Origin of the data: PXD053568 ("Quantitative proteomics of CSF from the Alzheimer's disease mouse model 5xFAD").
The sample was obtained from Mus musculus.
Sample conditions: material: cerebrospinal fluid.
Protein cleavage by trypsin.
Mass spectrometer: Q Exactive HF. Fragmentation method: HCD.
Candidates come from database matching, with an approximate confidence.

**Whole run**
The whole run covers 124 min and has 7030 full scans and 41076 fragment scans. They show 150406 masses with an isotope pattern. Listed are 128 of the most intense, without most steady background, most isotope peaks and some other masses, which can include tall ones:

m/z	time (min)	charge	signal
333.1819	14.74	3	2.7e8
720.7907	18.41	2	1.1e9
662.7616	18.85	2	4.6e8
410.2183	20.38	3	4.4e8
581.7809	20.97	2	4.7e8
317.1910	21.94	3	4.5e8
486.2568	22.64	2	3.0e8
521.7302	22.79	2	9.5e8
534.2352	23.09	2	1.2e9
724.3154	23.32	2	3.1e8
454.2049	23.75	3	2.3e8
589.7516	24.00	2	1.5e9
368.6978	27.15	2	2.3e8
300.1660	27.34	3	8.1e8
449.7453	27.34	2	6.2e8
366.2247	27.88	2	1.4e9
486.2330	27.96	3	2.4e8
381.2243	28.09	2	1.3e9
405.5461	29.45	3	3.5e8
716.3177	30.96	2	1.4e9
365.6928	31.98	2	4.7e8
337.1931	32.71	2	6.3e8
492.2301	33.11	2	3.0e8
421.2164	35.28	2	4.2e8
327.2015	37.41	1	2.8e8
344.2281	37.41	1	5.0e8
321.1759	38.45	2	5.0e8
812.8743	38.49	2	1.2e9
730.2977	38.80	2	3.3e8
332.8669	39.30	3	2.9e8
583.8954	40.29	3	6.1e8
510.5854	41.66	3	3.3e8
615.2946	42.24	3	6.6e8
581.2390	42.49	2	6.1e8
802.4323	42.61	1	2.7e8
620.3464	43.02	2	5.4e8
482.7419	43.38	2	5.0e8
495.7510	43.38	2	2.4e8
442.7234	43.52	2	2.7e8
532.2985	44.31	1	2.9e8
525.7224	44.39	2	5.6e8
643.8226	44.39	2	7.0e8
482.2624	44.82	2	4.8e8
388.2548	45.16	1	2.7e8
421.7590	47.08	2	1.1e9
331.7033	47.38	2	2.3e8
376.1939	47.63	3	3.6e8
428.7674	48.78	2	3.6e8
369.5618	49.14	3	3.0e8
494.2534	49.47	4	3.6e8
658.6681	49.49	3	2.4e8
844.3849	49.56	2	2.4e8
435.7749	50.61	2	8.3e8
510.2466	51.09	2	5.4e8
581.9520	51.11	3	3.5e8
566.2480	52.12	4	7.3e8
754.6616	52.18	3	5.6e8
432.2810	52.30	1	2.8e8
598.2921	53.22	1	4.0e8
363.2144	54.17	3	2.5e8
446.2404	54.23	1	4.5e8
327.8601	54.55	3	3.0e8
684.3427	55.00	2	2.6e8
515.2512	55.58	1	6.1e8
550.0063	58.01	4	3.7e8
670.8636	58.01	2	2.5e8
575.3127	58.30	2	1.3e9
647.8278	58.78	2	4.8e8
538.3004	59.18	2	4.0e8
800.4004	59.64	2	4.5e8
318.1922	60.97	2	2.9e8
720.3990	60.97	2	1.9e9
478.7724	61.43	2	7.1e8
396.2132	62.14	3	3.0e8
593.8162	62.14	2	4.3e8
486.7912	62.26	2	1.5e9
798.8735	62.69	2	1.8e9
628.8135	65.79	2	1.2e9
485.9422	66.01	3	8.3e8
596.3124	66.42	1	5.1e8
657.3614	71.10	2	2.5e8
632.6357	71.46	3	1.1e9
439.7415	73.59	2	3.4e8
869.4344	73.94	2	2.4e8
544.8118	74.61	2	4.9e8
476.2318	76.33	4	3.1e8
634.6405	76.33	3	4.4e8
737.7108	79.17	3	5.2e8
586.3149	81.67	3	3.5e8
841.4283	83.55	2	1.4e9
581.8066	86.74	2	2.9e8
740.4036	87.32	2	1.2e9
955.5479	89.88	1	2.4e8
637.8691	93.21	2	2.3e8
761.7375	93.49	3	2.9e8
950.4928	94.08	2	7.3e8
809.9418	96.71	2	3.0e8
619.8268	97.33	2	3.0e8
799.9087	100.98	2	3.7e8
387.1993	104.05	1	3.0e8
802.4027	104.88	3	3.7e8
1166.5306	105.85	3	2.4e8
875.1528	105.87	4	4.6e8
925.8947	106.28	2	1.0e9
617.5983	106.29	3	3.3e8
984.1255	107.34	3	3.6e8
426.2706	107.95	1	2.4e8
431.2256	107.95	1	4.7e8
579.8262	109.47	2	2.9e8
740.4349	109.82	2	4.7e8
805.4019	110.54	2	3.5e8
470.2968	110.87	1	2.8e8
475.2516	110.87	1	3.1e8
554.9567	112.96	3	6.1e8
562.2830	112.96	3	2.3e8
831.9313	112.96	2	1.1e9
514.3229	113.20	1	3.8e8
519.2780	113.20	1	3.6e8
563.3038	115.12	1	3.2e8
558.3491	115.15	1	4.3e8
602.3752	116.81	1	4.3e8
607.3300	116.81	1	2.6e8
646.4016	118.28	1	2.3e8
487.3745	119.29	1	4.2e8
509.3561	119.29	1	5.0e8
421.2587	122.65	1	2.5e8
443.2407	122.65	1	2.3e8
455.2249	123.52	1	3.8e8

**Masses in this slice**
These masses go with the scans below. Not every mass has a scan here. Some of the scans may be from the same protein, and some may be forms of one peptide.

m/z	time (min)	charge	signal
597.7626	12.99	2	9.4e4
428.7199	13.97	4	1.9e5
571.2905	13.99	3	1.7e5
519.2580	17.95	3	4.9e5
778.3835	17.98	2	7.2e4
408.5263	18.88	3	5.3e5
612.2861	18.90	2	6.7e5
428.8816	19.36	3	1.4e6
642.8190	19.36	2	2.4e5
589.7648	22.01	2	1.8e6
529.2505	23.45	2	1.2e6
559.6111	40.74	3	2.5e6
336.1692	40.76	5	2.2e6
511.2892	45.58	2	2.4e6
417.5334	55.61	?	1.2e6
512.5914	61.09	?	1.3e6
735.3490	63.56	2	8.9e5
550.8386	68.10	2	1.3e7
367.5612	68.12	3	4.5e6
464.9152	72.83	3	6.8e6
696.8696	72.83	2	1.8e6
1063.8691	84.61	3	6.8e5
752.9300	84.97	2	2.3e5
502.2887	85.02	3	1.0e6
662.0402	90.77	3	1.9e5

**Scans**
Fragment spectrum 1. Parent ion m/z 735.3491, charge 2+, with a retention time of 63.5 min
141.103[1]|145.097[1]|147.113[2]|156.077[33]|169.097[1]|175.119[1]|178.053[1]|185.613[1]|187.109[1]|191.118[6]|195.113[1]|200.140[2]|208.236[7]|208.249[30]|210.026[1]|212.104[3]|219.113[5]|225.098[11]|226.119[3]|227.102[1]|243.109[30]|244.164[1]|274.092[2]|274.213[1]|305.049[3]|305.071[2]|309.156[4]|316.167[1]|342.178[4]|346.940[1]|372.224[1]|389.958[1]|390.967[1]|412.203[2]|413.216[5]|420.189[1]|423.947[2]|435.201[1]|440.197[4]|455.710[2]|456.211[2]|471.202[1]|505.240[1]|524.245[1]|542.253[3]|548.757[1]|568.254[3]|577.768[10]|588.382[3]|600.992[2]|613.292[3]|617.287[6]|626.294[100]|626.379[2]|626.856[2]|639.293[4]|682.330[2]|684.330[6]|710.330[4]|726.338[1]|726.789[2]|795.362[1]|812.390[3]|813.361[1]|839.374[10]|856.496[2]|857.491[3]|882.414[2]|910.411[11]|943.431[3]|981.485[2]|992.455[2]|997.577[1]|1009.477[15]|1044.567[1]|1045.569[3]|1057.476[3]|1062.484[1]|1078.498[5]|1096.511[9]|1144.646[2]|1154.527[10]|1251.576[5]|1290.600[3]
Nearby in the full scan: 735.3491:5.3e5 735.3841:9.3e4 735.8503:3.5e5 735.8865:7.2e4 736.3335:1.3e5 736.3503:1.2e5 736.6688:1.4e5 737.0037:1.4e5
Top hit: FAPPNMQAAEAVSH, 99%
From: V-set and transmembrane domain-containing protein 2B (Vstm2b, Q9JME9)
Explained peaks: 141.103: internal-AP-CO, 156.077: y1, 169.097: internal-AP, 187.109: internal-VS, 191.118: a2, 195.113: internal-PP, 212.104: internal-PN, 219.113: b2, 225.098: y2-H2O, 243.109: y2, 309.156: internal-PPN, 316.167: b3, 342.178: y3, 413.216: b4, 440.197: internal-PPNM, 471.202: internal-PNMQ, 524.245: y5-H2O, 542.253: y5, 568.254: internal-PPNMQ, 577.768: y11(2+), 613.292: y6, 617.287: y12-H2O(2+), 626.294: y12(2+), 639.293: internal-PPNMQA, 684.330: y7, 726.338: precursor-H2O(2+), 795.362: y8-NH3, 812.390: y8, 943.431: y9, 1057.476: b10, 1154.527: y11, 1251.576: y12

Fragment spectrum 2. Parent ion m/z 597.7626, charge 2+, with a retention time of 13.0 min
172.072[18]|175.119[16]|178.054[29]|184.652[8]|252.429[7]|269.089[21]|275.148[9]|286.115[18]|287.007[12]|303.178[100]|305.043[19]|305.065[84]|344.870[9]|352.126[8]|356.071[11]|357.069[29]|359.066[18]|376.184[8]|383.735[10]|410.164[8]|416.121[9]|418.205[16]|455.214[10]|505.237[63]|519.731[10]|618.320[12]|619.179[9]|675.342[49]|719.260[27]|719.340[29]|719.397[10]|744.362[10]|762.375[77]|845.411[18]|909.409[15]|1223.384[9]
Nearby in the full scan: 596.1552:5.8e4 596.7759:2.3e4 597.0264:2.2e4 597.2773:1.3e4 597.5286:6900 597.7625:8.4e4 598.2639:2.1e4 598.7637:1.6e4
Top hit: NGNM[+15.9949]SGISDQR, 99%
From: Heparin cofactor 2 (Serpind1, P49182)
Explained peaks: 172.072: b2, 175.119: y1, 269.089: b3-NH3, 286.115: b3, 303.178: y2, 416.121: b4-NH3, 418.205: y3, 455.214: y8(2+), 505.237: y4, 618.320: y5, 675.342: y6, 744.362: y7-H2O, 762.375: y7, 845.411: y8-CH4SO, 909.409: y8

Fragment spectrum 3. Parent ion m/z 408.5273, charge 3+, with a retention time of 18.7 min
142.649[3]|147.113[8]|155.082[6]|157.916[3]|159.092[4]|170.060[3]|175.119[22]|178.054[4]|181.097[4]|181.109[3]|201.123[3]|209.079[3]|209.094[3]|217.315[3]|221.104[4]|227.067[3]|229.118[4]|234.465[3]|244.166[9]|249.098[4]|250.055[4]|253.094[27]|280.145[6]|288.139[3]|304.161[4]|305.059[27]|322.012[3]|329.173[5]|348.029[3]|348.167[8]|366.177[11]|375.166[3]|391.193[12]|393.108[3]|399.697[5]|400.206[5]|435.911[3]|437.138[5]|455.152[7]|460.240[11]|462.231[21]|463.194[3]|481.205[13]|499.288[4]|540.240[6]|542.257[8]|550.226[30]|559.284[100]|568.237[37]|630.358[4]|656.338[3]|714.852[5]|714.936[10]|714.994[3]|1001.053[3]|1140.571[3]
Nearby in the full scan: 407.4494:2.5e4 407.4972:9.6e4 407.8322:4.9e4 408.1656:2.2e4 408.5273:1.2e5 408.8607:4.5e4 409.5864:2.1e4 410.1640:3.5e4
Top hit: HDIDSPPASER, 99%
From: DOMON domain-containing protein FRRS1L (Frrs1l, B1AXV0)
Explained peaks: 175.119: y1, 201.123: internal-DI-CO, 229.118: internal-DI, 253.094: b2, 280.145: y5(2+), 304.161: y2, 348.167: b3-H2O, 366.177: b3, 391.193: y3, 462.231: y4, 463.194: b4-H2O, 481.205: b4, 540.240: a5, 542.257: y5-NH3, 550.226: b5-H2O, 559.284: y5, 568.237: b5, 656.338: y6

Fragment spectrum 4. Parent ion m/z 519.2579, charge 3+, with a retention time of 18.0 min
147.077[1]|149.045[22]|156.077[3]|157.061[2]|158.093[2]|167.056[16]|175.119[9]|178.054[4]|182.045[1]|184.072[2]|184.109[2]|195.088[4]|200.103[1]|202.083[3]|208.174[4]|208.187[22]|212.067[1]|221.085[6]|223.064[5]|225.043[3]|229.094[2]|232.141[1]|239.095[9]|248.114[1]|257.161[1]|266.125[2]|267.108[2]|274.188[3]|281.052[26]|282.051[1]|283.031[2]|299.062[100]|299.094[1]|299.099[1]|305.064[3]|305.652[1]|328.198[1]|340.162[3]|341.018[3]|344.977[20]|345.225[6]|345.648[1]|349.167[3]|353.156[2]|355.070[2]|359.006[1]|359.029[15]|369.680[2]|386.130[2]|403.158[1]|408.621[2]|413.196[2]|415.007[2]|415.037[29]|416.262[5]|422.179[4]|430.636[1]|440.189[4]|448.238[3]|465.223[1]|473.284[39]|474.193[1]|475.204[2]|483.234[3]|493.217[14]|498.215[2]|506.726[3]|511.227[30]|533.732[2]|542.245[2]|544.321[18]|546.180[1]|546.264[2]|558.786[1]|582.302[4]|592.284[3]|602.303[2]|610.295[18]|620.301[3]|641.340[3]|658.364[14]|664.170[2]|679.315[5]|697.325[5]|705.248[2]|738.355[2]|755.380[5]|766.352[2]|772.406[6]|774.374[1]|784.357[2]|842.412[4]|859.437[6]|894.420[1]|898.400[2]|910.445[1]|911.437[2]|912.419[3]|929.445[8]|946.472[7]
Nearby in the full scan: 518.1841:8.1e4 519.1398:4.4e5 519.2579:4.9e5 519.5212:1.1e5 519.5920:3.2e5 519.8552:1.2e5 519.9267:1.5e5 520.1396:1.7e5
Top hit: HGASSAVSSNNAGAAVR, 99%
From: V-set and transmembrane domain-containing protein 2B (Vstm2b, Q9JME9)
Explained peaks: 158.093: y1-NH3, 175.119: y1, 184.072: internal-SN-H2O, 195.088: b2, 200.103: internal-AGA, 202.083: internal-SN, 229.094: internal-NN, 248.114: b3-H2O, 257.161: y2-NH3, 266.125: b3, 274.188: y2, 305.652: b7(2+), 328.198: y3-NH3, 340.162: b8-H2O(2+), 345.225: y3, 349.167: b8(2+), 353.156: b4, 403.158: internal-SSNN, 416.262: y4, 422.179: b5-H2O, 440.189: b5, 465.223: y10-NH3(2+), 473.284: y5, 483.234: a6, 493.217: b6-H2O, 498.215: b11-NH3(2+), 506.726: b11(2+), 511.227: b6, 533.732: b12-NH3(2+), 542.245: b12(2+), 544.321: y6, 558.786: y12(2+), 582.302: a7, 592.284: b7-H2O, 602.303: y13(2+), 610.295: b7, 641.340: y7-NH3, 658.364: y7, 679.315: b8-H2O, 697.325: b8, 755.380: y8-NH3, 766.352: b9-H2O, 772.406: y8, 784.357: b9, 842.412: y9-NH3, 859.437: y9, 898.400: b10, 929.445: y10-NH3, 946.472: y10

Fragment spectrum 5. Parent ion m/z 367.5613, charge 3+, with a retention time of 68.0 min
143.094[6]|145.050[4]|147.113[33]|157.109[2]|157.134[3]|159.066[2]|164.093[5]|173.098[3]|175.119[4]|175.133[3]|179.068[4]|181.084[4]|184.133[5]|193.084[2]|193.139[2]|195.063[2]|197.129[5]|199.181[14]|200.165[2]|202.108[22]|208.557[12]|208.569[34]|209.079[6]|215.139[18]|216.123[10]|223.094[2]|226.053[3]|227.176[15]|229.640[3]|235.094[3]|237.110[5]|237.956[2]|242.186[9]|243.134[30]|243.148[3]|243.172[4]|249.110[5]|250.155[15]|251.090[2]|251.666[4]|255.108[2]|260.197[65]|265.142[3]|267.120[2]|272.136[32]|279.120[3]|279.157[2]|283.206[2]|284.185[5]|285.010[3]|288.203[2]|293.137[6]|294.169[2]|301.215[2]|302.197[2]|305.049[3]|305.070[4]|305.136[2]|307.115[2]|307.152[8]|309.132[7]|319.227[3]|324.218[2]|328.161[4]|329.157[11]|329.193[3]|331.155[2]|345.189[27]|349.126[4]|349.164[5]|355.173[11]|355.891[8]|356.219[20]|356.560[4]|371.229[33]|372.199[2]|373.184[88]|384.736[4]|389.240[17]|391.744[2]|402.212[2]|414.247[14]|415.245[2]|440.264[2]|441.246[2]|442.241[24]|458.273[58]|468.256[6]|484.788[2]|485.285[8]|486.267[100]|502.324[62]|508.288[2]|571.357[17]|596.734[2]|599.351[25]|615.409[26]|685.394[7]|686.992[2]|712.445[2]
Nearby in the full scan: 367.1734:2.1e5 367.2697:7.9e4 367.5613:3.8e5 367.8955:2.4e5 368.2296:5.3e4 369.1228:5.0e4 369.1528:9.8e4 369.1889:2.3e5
Top hit: SRLELLELK, 90%; alternatively SRELLLELK, 10%
From: SH3 domain-containing protein 21 (Sh3d21, Q7TSG5)
Explained peaks (top candidate): 147.113: y1, 242.186: y2-H2O, 243.172: y2-NH3, 251.666: y4(2+), 260.197: y2, 356.219: internal-LEL, 371.229: y3-H2O, 389.240: y3, 458.273: a4, 468.256: b4-H2O, 486.267: b4, 502.324: y4, 571.357: a5, 599.351: b5, 615.409: y5

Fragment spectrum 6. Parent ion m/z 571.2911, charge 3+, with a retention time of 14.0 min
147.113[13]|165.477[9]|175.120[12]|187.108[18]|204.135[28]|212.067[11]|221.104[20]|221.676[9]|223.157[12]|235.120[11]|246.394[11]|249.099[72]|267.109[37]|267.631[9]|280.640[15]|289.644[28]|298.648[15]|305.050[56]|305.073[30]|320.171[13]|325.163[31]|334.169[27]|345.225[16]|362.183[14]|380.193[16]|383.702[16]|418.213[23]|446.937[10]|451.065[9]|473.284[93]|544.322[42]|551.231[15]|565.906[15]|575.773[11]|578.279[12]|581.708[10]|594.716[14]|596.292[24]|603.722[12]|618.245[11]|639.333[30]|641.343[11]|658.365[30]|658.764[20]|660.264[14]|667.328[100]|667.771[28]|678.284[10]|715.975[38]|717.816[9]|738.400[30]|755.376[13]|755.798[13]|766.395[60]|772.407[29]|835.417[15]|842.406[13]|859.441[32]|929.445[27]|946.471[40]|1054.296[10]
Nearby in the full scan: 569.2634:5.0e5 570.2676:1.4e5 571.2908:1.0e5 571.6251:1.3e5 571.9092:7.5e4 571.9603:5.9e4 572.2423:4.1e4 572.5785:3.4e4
Compared with scan 4, the neutral mass is about 156.10 Da heavier. Recurring here: scan 4's y1, y3, y5, y6, y7, y8, y9 and y10. Shifted by that mass, divided by the ion's charge: that scan's b5 to 596.292 (b6 here), b6 to 667.328 (b7 here), b7 to 766.395 (b8 here), b7(2+) to 383.702 (b8(2+) here).
Top hit: RHGASSAVSSNNAGAAVR, 99%
From: V-set and transmembrane domain-containing protein 2B (Vstm2b, Q9JME9)
Explained peaks: 175.120: y1, 187.108: internal-VS, 289.644: b6-H2O(2+), 298.648: b6(2+), 325.163: b7-H2O(2+), 334.169: b7(2+), 345.225: y3, 383.702: b8(2+), 418.213: b9-H2O(2+), 473.284: y5, 544.322: y6, 575.773: b12-H2O(2+), 578.279: b6-H2O, 596.292: b6, 639.333: a7, 641.343: y7-NH3, 658.365: y7, 667.328: b7, 738.400: a8, 755.376: y8-NH3, 766.395: b8, 772.407: y8, 835.417: b9-H2O, 842.406: y9-NH3, 859.441: y9, 929.445: y10-NH3, 946.471: y10

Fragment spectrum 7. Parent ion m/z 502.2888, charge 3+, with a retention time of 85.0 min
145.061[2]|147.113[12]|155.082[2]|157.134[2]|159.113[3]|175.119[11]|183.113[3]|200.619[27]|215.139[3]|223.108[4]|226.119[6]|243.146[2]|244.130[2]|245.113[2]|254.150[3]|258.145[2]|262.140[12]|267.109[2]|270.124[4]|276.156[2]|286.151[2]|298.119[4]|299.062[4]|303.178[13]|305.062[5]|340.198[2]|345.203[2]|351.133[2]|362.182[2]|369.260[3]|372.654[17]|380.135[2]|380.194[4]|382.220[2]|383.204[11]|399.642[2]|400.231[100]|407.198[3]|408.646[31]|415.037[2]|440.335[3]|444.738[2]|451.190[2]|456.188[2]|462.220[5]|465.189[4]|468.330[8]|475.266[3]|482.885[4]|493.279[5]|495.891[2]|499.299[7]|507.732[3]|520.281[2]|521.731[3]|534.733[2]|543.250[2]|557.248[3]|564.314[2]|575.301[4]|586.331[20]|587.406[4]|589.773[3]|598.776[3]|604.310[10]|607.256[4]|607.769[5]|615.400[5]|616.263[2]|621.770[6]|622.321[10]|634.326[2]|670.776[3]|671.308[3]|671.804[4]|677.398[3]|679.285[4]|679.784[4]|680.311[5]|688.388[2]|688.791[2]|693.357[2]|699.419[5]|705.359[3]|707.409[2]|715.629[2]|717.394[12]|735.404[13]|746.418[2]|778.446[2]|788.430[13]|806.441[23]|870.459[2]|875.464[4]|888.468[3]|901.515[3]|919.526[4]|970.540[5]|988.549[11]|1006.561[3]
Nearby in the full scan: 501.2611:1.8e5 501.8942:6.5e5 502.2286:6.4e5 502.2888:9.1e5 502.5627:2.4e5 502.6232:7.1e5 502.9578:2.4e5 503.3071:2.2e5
Top hit: ELLHELALSVPGAR, 95%
From: V-set and transmembrane domain-containing protein 2B (Vstm2b, Q9JME9)
Explained peaks: 155.082: internal-PG, 175.119: y1, 200.619: y4(2+), 215.139: a2, 226.119: internal-PGA, 254.150: internal-VPG, 267.109: internal-HE, 286.151: y3-NH3, 303.178: y3, 362.182: internal-LHE-H2O, 380.194: internal-LHE, 382.220: y4-H2O, 383.204: y4-NH3, 400.231: y4, 475.266: b4-H2O, 493.279: b4, 499.299: y5, 586.331: y6, 604.310: b5-H2O, 622.321: b5, 699.419: y7, 707.409: a6, 717.394: b6-H2O, 735.404: b6, 778.446: a7, 788.430: b7-H2O, 806.441: b7, 901.515: b8-H2O, 919.526: b8, 988.549: b9-H2O, 1006.561: b9

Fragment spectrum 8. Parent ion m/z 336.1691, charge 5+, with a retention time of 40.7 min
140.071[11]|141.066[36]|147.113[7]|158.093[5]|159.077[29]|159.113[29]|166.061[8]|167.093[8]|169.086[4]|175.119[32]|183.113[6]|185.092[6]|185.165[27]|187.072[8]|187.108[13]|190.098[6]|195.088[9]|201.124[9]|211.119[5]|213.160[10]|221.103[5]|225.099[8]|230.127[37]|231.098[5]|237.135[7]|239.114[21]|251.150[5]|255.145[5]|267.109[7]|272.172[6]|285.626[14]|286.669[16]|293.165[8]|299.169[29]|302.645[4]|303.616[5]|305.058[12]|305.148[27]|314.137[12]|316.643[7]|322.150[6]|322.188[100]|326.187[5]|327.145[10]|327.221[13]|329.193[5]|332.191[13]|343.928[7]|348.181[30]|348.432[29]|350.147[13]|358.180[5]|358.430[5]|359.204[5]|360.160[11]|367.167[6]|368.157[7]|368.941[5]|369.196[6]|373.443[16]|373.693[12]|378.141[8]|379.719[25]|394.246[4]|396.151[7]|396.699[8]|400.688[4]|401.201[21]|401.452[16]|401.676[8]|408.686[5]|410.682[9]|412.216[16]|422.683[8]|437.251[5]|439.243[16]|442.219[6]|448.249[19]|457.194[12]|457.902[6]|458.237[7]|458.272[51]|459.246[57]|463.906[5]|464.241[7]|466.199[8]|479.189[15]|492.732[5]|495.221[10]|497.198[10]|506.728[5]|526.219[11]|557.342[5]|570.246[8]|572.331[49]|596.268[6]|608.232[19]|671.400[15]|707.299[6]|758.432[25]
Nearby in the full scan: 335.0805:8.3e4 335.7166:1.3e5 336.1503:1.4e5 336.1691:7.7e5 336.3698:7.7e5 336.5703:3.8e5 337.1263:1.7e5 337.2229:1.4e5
Top hit: GETHEEVHSVLHFR, 99%
From: Heparin cofactor 2 (Serpind1, P49182)
Explained peaks: 158.093: y1-NH3, 159.077: a2, 175.119: y1, 187.072: b2, 230.127: y3(2+), 286.669: y4(2+), 299.169: y7(3+), 322.188: y2, 332.191: y8(3+), 350.147: internal-ETH-H2O, 368.157: internal-ETH, 378.141: internal-HEE-H2O, 379.719: y6(2+), 396.151: internal-HEE, 437.251: internal-HSVL, 439.243: y7-H2O(2+), 442.219: y3-NH3, 448.249: y7(2+), 459.246: y3, 463.906: y11(3+), 464.241: y11(3+) isotope, 495.221: internal-HEEV, 497.198: internal-ETHE, 572.331: y4, 671.400: y5, 758.432: y6

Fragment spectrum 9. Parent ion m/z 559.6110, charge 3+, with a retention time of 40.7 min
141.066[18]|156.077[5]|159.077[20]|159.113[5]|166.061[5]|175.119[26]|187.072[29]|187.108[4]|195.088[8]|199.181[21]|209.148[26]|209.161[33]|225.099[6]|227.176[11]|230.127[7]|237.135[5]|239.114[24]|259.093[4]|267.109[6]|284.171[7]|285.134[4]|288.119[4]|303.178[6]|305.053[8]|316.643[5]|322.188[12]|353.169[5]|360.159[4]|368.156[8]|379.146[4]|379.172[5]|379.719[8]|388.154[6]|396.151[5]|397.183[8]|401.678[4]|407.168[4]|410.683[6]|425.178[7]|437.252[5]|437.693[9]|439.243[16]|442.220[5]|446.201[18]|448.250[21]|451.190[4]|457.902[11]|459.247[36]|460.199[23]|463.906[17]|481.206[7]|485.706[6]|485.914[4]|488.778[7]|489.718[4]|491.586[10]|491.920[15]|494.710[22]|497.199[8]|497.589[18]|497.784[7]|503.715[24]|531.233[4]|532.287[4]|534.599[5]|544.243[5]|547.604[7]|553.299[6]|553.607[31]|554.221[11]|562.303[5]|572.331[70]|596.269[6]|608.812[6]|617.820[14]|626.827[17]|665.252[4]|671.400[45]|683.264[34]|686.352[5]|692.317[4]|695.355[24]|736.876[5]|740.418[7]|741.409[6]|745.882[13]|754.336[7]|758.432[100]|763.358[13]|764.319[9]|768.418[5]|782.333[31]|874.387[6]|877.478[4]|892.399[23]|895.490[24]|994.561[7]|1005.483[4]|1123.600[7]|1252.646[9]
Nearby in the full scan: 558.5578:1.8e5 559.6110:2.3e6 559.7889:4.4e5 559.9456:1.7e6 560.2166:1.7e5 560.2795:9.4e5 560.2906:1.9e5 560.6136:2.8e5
The same neutral mass as scan 8, in a different charge state and at about the same time. The peaks in common include scan 8's y3, y3(2+), y4, y5, y6, y6(2+), y7(2+) and y11(3+).
Top hit: GETHEEVHSVLHFR, 99%
From: Heparin cofactor 2 (Serpind1, P49182)
Explained peaks: 159.077: a2, 159.113: internal-SV-CO, 175.119: y1, 187.072: b2, 187.108: internal-SV, 225.099: internal-HS, 230.127: y3(2+), 237.135: internal-VH, 239.114: internal-TH, 259.093: internal-EE, 267.109: internal-HE, 285.134: internal-HF, 288.119: b3, 322.188: y2, 368.156: internal-ETH, 379.719: y6(2+), 396.151: internal-HEE, 397.183: a4, 407.168: b4-H2O, 425.178: b4, 437.252: internal-HSVL, 439.243: y7-H2O(2+), 442.220: y3-NH3, 448.250: y7(2+), 451.190: b8-H2O(2+), 459.247: y3, 460.199: b8(2+), 463.906: y11(3+), 488.778: y8-H2O(2+), 494.710: b9-H2O(2+), 497.199: internal-ETHE, 497.589: y12(3+), 497.784: y8(2+), 503.715: b9(2+), 544.243: b10-H2O(2+), 553.299: y9-H2O(2+), 553.607: precursor-H2O(3+), 554.221: b5, 562.303: y9(2+), 572.331: y4, 617.820: y10-H2O(2+), 626.827: y10(2+), 665.252: b6-H2O, 671.400: y5, 683.264: b6, 686.352: y11-H2O(2+), 695.355: y11(2+), 736.876: y12-H2O(2+), 740.418: y6-H2O, 741.409: y6-NH3, 745.882: y12(2+), 754.336: a7, 758.432: y6, 764.319: b7-H2O, 782.333: b7, 877.478: y7-H2O, 895.490: y7, 994.561: y8, 1123.600: y9, 1252.646: y10
Likely co-fragmented peptide: LLEAC[+57.0215]TFHK (2+), giving 227.176: b2, 284.171: y2, 532.287: y4, 692.317: y5, 763.358: y6, 892.399: y7, 1005.483: y8

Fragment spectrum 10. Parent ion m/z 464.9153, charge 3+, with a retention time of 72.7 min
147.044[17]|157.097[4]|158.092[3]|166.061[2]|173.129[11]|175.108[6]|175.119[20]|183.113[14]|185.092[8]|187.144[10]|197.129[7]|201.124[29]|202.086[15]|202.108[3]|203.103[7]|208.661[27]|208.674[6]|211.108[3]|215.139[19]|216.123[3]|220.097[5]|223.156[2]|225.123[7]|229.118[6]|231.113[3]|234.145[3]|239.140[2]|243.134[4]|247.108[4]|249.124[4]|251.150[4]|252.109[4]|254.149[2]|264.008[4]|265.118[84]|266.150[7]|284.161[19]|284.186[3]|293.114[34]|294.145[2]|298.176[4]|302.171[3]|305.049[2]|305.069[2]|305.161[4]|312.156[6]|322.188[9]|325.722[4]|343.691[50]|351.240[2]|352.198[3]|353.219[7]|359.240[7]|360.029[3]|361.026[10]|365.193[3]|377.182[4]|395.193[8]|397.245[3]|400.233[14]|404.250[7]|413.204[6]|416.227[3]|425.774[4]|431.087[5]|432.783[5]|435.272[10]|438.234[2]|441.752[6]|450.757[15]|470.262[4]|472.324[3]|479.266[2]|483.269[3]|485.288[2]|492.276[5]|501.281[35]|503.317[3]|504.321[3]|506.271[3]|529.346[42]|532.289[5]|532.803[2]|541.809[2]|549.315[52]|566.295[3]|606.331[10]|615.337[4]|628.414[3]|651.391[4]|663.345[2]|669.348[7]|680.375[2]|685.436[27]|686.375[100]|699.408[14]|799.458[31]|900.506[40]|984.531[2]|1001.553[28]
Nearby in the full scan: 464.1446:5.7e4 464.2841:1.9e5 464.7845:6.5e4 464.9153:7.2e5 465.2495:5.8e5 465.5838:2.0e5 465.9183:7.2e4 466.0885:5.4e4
Top hit: YEVTTIHNLFR, 99%
From: Heparin cofactor 2 (Serpind1, P49182)
Explained peaks: 158.092: y1-NH3, 173.129: internal-VT-CO, 175.108: internal-TT-CO, 175.119: y1, 183.113: internal-VT-H2O, 185.092: internal-TT-H2O, 187.144: internal-TI-CO, 197.129: internal-TI-H2O, 201.124: internal-VT, 203.103: internal-TT, 211.108: internal-EV-H2O, 215.139: internal-TI, 223.156: internal-IH-CO, 229.118: internal-EV, 251.150: internal-IH, 252.109: internal-HN, 265.118: a2, 284.161: internal-VTT-H2O, 293.114: b2, 302.171: internal-VTT, 305.161: y2-NH3, 322.188: y2, 343.691: y5(2+), 352.198: internal-TIH, 365.193: internal-IHN, 400.233: y6(2+), 435.272: y3, 441.752: y7-H2O(2+), 450.757: y7(2+), 492.276: y8-H2O(2+), 501.281: y8(2+), 532.289: y4-NH3, 541.809: y9-H2O(2+), 549.315: y4, 606.331: y10-H2O(2+), 615.337: y10(2+), 669.348: y5-NH3, 686.375: y5, 799.458: y6, 900.506: y7, 984.531: y8-NH3, 1001.553: y8
Likely co-fragmented peptide: ELGVGLALR (2+), giving 243.134: b2, 359.240: y3, 472.324: y4, 529.346: y5, 628.414: y6, 685.436: y7

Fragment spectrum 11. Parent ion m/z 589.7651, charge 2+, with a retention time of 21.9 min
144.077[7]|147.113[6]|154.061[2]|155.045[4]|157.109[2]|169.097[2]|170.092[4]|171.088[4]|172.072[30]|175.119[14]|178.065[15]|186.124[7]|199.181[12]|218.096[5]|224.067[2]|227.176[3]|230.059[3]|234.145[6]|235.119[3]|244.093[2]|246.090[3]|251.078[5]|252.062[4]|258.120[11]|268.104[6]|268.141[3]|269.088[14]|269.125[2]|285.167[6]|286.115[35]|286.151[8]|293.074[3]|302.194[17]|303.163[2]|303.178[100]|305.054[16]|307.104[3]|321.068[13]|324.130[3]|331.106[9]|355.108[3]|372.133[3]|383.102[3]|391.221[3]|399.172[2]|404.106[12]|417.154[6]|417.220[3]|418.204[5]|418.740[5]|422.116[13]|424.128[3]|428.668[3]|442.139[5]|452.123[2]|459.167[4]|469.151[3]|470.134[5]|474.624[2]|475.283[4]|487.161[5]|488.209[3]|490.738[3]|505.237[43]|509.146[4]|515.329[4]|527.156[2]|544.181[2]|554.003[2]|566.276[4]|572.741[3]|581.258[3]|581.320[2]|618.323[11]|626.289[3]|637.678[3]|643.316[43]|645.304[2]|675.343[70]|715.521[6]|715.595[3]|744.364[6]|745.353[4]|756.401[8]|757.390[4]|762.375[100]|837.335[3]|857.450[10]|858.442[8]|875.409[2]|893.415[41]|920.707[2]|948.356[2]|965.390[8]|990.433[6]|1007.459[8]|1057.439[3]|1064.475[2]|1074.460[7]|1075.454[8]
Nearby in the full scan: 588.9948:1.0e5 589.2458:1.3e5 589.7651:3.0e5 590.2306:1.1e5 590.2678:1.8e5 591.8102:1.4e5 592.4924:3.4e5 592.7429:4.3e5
Compared with scan 2, this peptide measures about 16.00 Da lighter. Shared peaks include that scan's b3, y1, y2, y3, y4, y5, y6 and y7. Moved by the same mass: scan 2's y8 to 893.415.
Top hit: NGNMSGISDQR, 99%
From: Heparin cofactor 2 (Serpind1, P49182)
Explained peaks: 144.077: a2, 154.061: b2-H2O, 155.045: b2-NH3, 157.109: y1-H2O, 172.072: b2, 175.119: y1, 218.096: internal-NM-CO, 244.093: internal-DQ, 246.090: internal-NM, 258.120: a3, 268.104: b3-H2O, 269.088: b3-NH3, 285.167: y2-H2O, 286.115: b3, 286.151: y2-NH3, 303.178: y2, 417.154: b4, 418.204: y3, 487.161: b5-NH3, 488.209: y4-NH3, 505.237: y4, 544.181: b6-NH3, 618.323: y5, 675.343: y6, 744.364: y7-H2O, 745.353: y7-NH3, 762.375: y7, 875.409: y8-H2O, 893.415: y8, 990.433: y9-NH3, 1007.459: y9, 1064.475: y10

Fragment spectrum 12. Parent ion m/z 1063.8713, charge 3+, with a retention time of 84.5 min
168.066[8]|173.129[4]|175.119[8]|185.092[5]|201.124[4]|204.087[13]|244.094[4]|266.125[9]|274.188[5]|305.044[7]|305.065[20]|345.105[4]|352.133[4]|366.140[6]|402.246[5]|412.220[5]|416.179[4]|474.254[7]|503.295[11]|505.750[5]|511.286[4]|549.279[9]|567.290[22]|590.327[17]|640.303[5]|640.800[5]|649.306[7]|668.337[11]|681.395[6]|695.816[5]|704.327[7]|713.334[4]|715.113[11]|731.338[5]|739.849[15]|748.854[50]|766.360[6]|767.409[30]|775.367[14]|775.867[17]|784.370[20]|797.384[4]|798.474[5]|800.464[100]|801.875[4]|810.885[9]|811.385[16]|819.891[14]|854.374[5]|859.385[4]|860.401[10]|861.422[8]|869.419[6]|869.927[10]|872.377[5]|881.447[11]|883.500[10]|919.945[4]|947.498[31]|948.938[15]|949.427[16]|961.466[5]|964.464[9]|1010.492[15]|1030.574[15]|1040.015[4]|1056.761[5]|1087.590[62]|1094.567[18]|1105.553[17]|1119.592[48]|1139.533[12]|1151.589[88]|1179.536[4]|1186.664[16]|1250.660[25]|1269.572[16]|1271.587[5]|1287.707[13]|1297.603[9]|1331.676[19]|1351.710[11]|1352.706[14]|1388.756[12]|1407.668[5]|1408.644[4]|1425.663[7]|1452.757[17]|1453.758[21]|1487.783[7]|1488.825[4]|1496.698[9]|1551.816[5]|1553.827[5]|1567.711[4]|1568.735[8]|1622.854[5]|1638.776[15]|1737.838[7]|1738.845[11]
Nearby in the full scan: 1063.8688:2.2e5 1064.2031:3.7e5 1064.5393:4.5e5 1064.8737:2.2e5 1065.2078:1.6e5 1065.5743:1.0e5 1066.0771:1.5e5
Top hit: HQSTITVNEEGTQAAAVTTVGFM[+15.9949]PLSTQVR, 99%
From: Heparin cofactor 2 (Serpind1, P49182)
Explained peaks: 173.129: internal-TV-CO, 175.119: y1, 201.124: internal-TV, 244.094: internal-NE, 266.125: b2, 274.188: y2, 352.133: internal-GFM[+15.9949], 402.246: y3, 416.179: internal-EGTQ, 474.254: y8(2+), 503.295: y4, 505.750: b9(2+), 549.279: b5-H2O, 567.290: b5, 590.327: y5, 640.303: b12-H2O(2+), 640.800: b12-H2O(2+) isotope, 649.306: b12(2+), 668.337: b6, 704.327: b13-H2O(2+), 713.334: b13(2+), 739.849: b14-H2O(2+), 748.854: b14(2+), 767.409: b7, 775.367: b15-H2O(2+), 775.867: b15-NH3(2+), 784.370: b15(2+), 800.464: y7, 810.885: b16-H2O(2+), 811.385: b16-NH3(2+), 819.891: b16(2+), 869.419: b17(2+), 869.927: b17(2+) isotope, 881.447: b8, 883.500: y8-CH4SO, 919.945: b18(2+), 947.498: y8, 961.466: b19-H2O(2+), 1010.492: b9, 1030.574: y9-CH4SO, 1040.015: b21-NH3(2+), 1087.590: y10-CH4SO, 1094.567: y9, 1139.533: b10, 1151.589: y10, 1179.536: b11-NH3, 1186.664: y11-CH4SO, 1250.660: y11, 1287.707: y12-CH4SO, 1297.603: b12, 1351.710: y12, 1352.706: y12 isotope, 1388.756: y13-CH4SO, 1408.644: b13-NH3, 1425.663: b13, 1452.757: y13, 1453.758: y13 isotope, 1496.698: b14, 1551.816: y14, 1622.854: y15, 1638.776: b16, 1737.838: b17, 1738.845: b17 isotope

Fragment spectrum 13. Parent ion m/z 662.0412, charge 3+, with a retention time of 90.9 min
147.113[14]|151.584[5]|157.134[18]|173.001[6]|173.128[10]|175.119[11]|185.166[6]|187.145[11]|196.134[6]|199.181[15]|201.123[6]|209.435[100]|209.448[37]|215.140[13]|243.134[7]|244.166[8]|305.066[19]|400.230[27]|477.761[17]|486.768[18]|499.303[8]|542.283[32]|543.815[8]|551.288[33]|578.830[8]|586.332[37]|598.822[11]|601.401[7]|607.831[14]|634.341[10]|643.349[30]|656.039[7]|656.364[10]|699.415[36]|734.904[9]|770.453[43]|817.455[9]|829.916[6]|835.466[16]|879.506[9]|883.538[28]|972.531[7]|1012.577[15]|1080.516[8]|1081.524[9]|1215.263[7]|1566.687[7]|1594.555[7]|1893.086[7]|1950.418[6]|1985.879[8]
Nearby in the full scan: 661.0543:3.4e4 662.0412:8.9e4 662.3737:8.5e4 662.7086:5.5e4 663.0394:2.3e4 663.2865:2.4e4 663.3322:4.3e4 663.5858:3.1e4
Against scan 7, this peptide measures about 479.26 Da heavier. Shared peaks include scan 7's y1, y4, y5, y6 and y7. Shifted by that mass: that scan's b4 to 972.531 (b8 here).
Top hit: EPPRELLHELALSVPGAR, 99%
From: V-set and transmembrane domain-containing protein 2B (Vstm2b, Q9JME9)
Explained peaks: 173.128: internal-LS-CO, 175.119: y1, 201.123: internal-LS, 215.140: internal-EL-CO, 243.134: internal-EL, 400.230: y4, 477.761: b8-H2O(2+), 486.768: b8(2+), 499.303: y5, 542.283: b9-H2O(2+), 551.288: b9(2+), 586.332: y6, 598.822: b10-H2O(2+), 607.831: b10(2+), 634.341: b11-H2O(2+), 643.349: b11(2+), 656.039: precursor-H2O(3+), 656.364: precursor-NH3(3+), 699.415: y7, 770.453: y8, 817.455: b7-H2O, 835.466: b7, 879.506: y16(2+), 883.538: y9, 972.531: b8, 1012.577: y10

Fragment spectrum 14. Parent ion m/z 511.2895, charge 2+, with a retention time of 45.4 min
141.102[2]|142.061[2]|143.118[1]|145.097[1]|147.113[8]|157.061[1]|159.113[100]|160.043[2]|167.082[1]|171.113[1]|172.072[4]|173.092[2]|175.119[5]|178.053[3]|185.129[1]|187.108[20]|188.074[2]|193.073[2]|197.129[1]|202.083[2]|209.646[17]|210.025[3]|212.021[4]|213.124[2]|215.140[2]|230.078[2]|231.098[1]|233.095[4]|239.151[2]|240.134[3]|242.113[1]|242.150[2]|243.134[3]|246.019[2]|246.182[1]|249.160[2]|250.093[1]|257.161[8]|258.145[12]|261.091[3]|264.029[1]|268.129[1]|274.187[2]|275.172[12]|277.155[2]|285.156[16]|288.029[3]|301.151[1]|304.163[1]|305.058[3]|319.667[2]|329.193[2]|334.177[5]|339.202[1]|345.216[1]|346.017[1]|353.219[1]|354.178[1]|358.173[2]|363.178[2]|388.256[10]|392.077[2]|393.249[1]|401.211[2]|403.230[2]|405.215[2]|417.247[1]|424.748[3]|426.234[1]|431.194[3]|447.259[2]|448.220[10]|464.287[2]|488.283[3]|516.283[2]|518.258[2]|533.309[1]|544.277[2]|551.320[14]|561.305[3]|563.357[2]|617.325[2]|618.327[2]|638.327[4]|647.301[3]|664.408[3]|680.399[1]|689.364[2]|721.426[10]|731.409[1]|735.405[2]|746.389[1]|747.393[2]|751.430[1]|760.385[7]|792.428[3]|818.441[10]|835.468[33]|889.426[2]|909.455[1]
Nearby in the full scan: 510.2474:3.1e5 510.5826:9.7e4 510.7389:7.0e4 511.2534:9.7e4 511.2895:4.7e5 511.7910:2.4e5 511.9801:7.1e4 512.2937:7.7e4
Top hit: SVNGLYIQK, 99%
From: Heparin cofactor 2 (Serpind1, P49182)
Explained peaks: 143.118: internal-GL-CO, 147.113: y1, 159.113: a2, 171.113: internal-GL, 172.072: internal-NG, 187.108: b2, 242.150: internal-IQ, 249.160: internal-LY-CO, 257.161: y2-H2O, 258.145: y2-NH3, 275.172: y2, 277.155: internal-LY, 285.156: internal-NGL, 301.151: b3, 334.177: internal-GLY, 358.173: b4, 388.256: y3, 405.215: internal-YIQ, 447.259: internal-GLYI, 448.220: internal-NGLY, 533.309: y4-H2O, 551.320: y4, 664.408: y5, 721.426: y6, 818.441: y7-NH3, 835.468: y7

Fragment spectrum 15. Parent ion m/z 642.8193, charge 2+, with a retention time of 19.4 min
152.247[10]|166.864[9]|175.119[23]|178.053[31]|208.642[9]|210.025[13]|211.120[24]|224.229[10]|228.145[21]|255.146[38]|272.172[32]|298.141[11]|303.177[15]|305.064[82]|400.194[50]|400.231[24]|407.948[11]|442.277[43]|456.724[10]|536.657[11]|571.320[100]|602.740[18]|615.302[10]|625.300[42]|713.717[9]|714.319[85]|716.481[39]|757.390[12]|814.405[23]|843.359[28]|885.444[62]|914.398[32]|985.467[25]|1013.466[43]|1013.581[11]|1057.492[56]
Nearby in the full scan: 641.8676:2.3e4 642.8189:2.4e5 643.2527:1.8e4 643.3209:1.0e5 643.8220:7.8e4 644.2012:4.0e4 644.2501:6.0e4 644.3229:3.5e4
Top hit: ARGDAGADEAVPR, 99%
From: DOMON domain-containing protein FRRS1L (Frrs1l, B1AXV0)
Explained peaks: 175.119: y1, 211.120: b2-NH3, 228.145: b2, 255.146: y2-NH3, 272.172: y2, 400.194: b4, 442.277: y4, 571.320: y5, 714.319: b8, 757.390: y7, 814.405: y8, 843.359: b9, 885.444: y9, 914.398: b10, 985.467: a11, 1013.466: b11, 1057.492: y11

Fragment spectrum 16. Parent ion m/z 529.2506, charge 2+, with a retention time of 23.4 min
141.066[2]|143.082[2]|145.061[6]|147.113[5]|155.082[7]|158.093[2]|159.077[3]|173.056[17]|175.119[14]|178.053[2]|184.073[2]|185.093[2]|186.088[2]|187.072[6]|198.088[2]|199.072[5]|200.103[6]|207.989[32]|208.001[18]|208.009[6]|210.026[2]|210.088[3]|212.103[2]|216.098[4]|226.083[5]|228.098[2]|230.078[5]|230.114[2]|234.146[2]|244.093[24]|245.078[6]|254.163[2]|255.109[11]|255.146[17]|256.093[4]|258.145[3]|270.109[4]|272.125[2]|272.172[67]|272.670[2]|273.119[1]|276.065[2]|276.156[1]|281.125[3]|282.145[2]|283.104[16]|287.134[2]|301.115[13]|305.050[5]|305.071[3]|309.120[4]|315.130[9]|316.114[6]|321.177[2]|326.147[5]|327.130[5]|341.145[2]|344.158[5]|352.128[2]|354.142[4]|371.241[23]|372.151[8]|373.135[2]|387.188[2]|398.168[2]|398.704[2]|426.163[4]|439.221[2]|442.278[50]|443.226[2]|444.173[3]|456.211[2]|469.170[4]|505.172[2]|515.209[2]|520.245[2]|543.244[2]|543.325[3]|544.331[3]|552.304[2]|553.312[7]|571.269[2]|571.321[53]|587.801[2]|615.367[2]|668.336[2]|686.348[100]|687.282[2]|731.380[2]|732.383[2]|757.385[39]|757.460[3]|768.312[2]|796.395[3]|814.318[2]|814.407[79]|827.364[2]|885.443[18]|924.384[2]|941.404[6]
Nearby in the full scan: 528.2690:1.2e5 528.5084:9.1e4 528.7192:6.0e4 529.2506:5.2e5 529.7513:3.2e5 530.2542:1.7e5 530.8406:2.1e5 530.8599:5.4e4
Relative to scan 15, the neutral mass is about 227.14 Da lighter. Recurring here: that scan's y1, y2, y4, y5, y7, y8 and y9. Shifted by that mass: that scan's b4 to 173.056 (b2 here).
Top hit: GDAGADEAVPR, 99%
From: DOMON domain-containing protein FRRS1L (Frrs1l, B1AXV0)
Explained peaks: 145.061: a2, 158.093: y1-NH3, 159.077: internal-DA-CO, 173.056: b2, 175.119: y1, 187.072: internal-DA, 200.103: internal-AGA, 216.098: a3, 226.083: b3-H2O, 244.093: b3, 245.078: internal-DE, 254.163: y2-H2O, 255.146: y2-NH3, 272.172: y2, 273.119: a4, 283.104: b4-H2O, 301.115: b4, 315.130: internal-DAGA, 316.114: internal-ADE, 344.158: a5, 354.142: b5-H2O, 371.241: y3, 372.151: b5, 373.135: internal-GADE, 398.704: y8-H2O(2+), 442.278: y4, 443.226: y9(2+), 469.170: b6-H2O, 520.245: precursor-H2O(2+), 553.312: y5-H2O, 571.321: y5, 668.336: y6-H2O, 686.348: y6, 757.385: y7, 768.312: b9-H2O, 796.395: y8-H2O, 814.407: y8, 885.443: y9

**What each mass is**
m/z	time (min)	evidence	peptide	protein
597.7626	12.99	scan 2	NGNM[+15.9949]SGISDQR	Serpind1
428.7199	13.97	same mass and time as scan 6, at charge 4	RHGASSAVSSNNAGAAVR	Vstm2b
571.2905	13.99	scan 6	RHGASSAVSSNNAGAAVR	Vstm2b
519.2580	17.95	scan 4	HGASSAVSSNNAGAAVR	Vstm2b
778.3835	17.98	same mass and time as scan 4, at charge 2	HGASSAVSSNNAGAAVR	Vstm2b
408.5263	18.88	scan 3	HDIDSPPASER	Frrs1l
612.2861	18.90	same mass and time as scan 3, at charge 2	HDIDSPPASER	Frrs1l
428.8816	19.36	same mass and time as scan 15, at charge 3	ARGDAGADEAVPR	Frrs1l
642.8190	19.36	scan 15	ARGDAGADEAVPR	Frrs1l
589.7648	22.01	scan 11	NGNMSGISDQR	Serpind1
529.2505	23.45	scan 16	GDAGADEAVPR	Frrs1l
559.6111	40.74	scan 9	GETHEEVHSVLHFR	Serpind1
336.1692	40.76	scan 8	GETHEEVHSVLHFR	Serpind1
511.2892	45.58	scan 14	SVNGLYIQK	Serpind1
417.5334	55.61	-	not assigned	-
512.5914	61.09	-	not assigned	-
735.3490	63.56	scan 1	FAPPNMQAAEAVSH	Vstm2b
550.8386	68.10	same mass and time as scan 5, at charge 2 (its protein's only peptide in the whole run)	SRLELLELK	Sh3d21 (rests on one peptide)
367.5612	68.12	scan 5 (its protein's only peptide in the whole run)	SRLELLELK	Sh3d21 (rests on one peptide)
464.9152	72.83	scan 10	YEVTTIHNLFR	Serpind1
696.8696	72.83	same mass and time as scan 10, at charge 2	YEVTTIHNLFR	Serpind1
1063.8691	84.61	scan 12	HQSTITVNEEGTQAAAVTTVGFM[+15.9949]PLSTQVR	Serpind1
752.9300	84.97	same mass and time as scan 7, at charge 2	ELLHELALSVPGAR	Vstm2b
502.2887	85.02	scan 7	ELLHELALSVPGAR	Vstm2b
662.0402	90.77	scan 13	EPPRELLHELALSVPGAR	Vstm2b

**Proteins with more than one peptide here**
- Scans 1, 4, 6, 7 and 13: 5 peptides of V-set and transmembrane domain-containing protein 2B (Vstm2b, Q9JME9). These scans cover residues 70-87, 152-165 and 173-190 of its 285 residues.
- Scans 2, 8, 9, 10, 11, 12 and 14: 5 peptides of Heparin cofactor 2 (Serpind1, P49182). These scans cover residues 150-163, 172-182, 199-207, 400-410 and 418-447 of its 478 residues.
- Scans 3, 15 and 16: 3 peptides of DOMON domain-containing protein FRRS1L (Frrs1l, B1AXV0). These scans cover residues 46-58 and 242-252 of its 293 residues.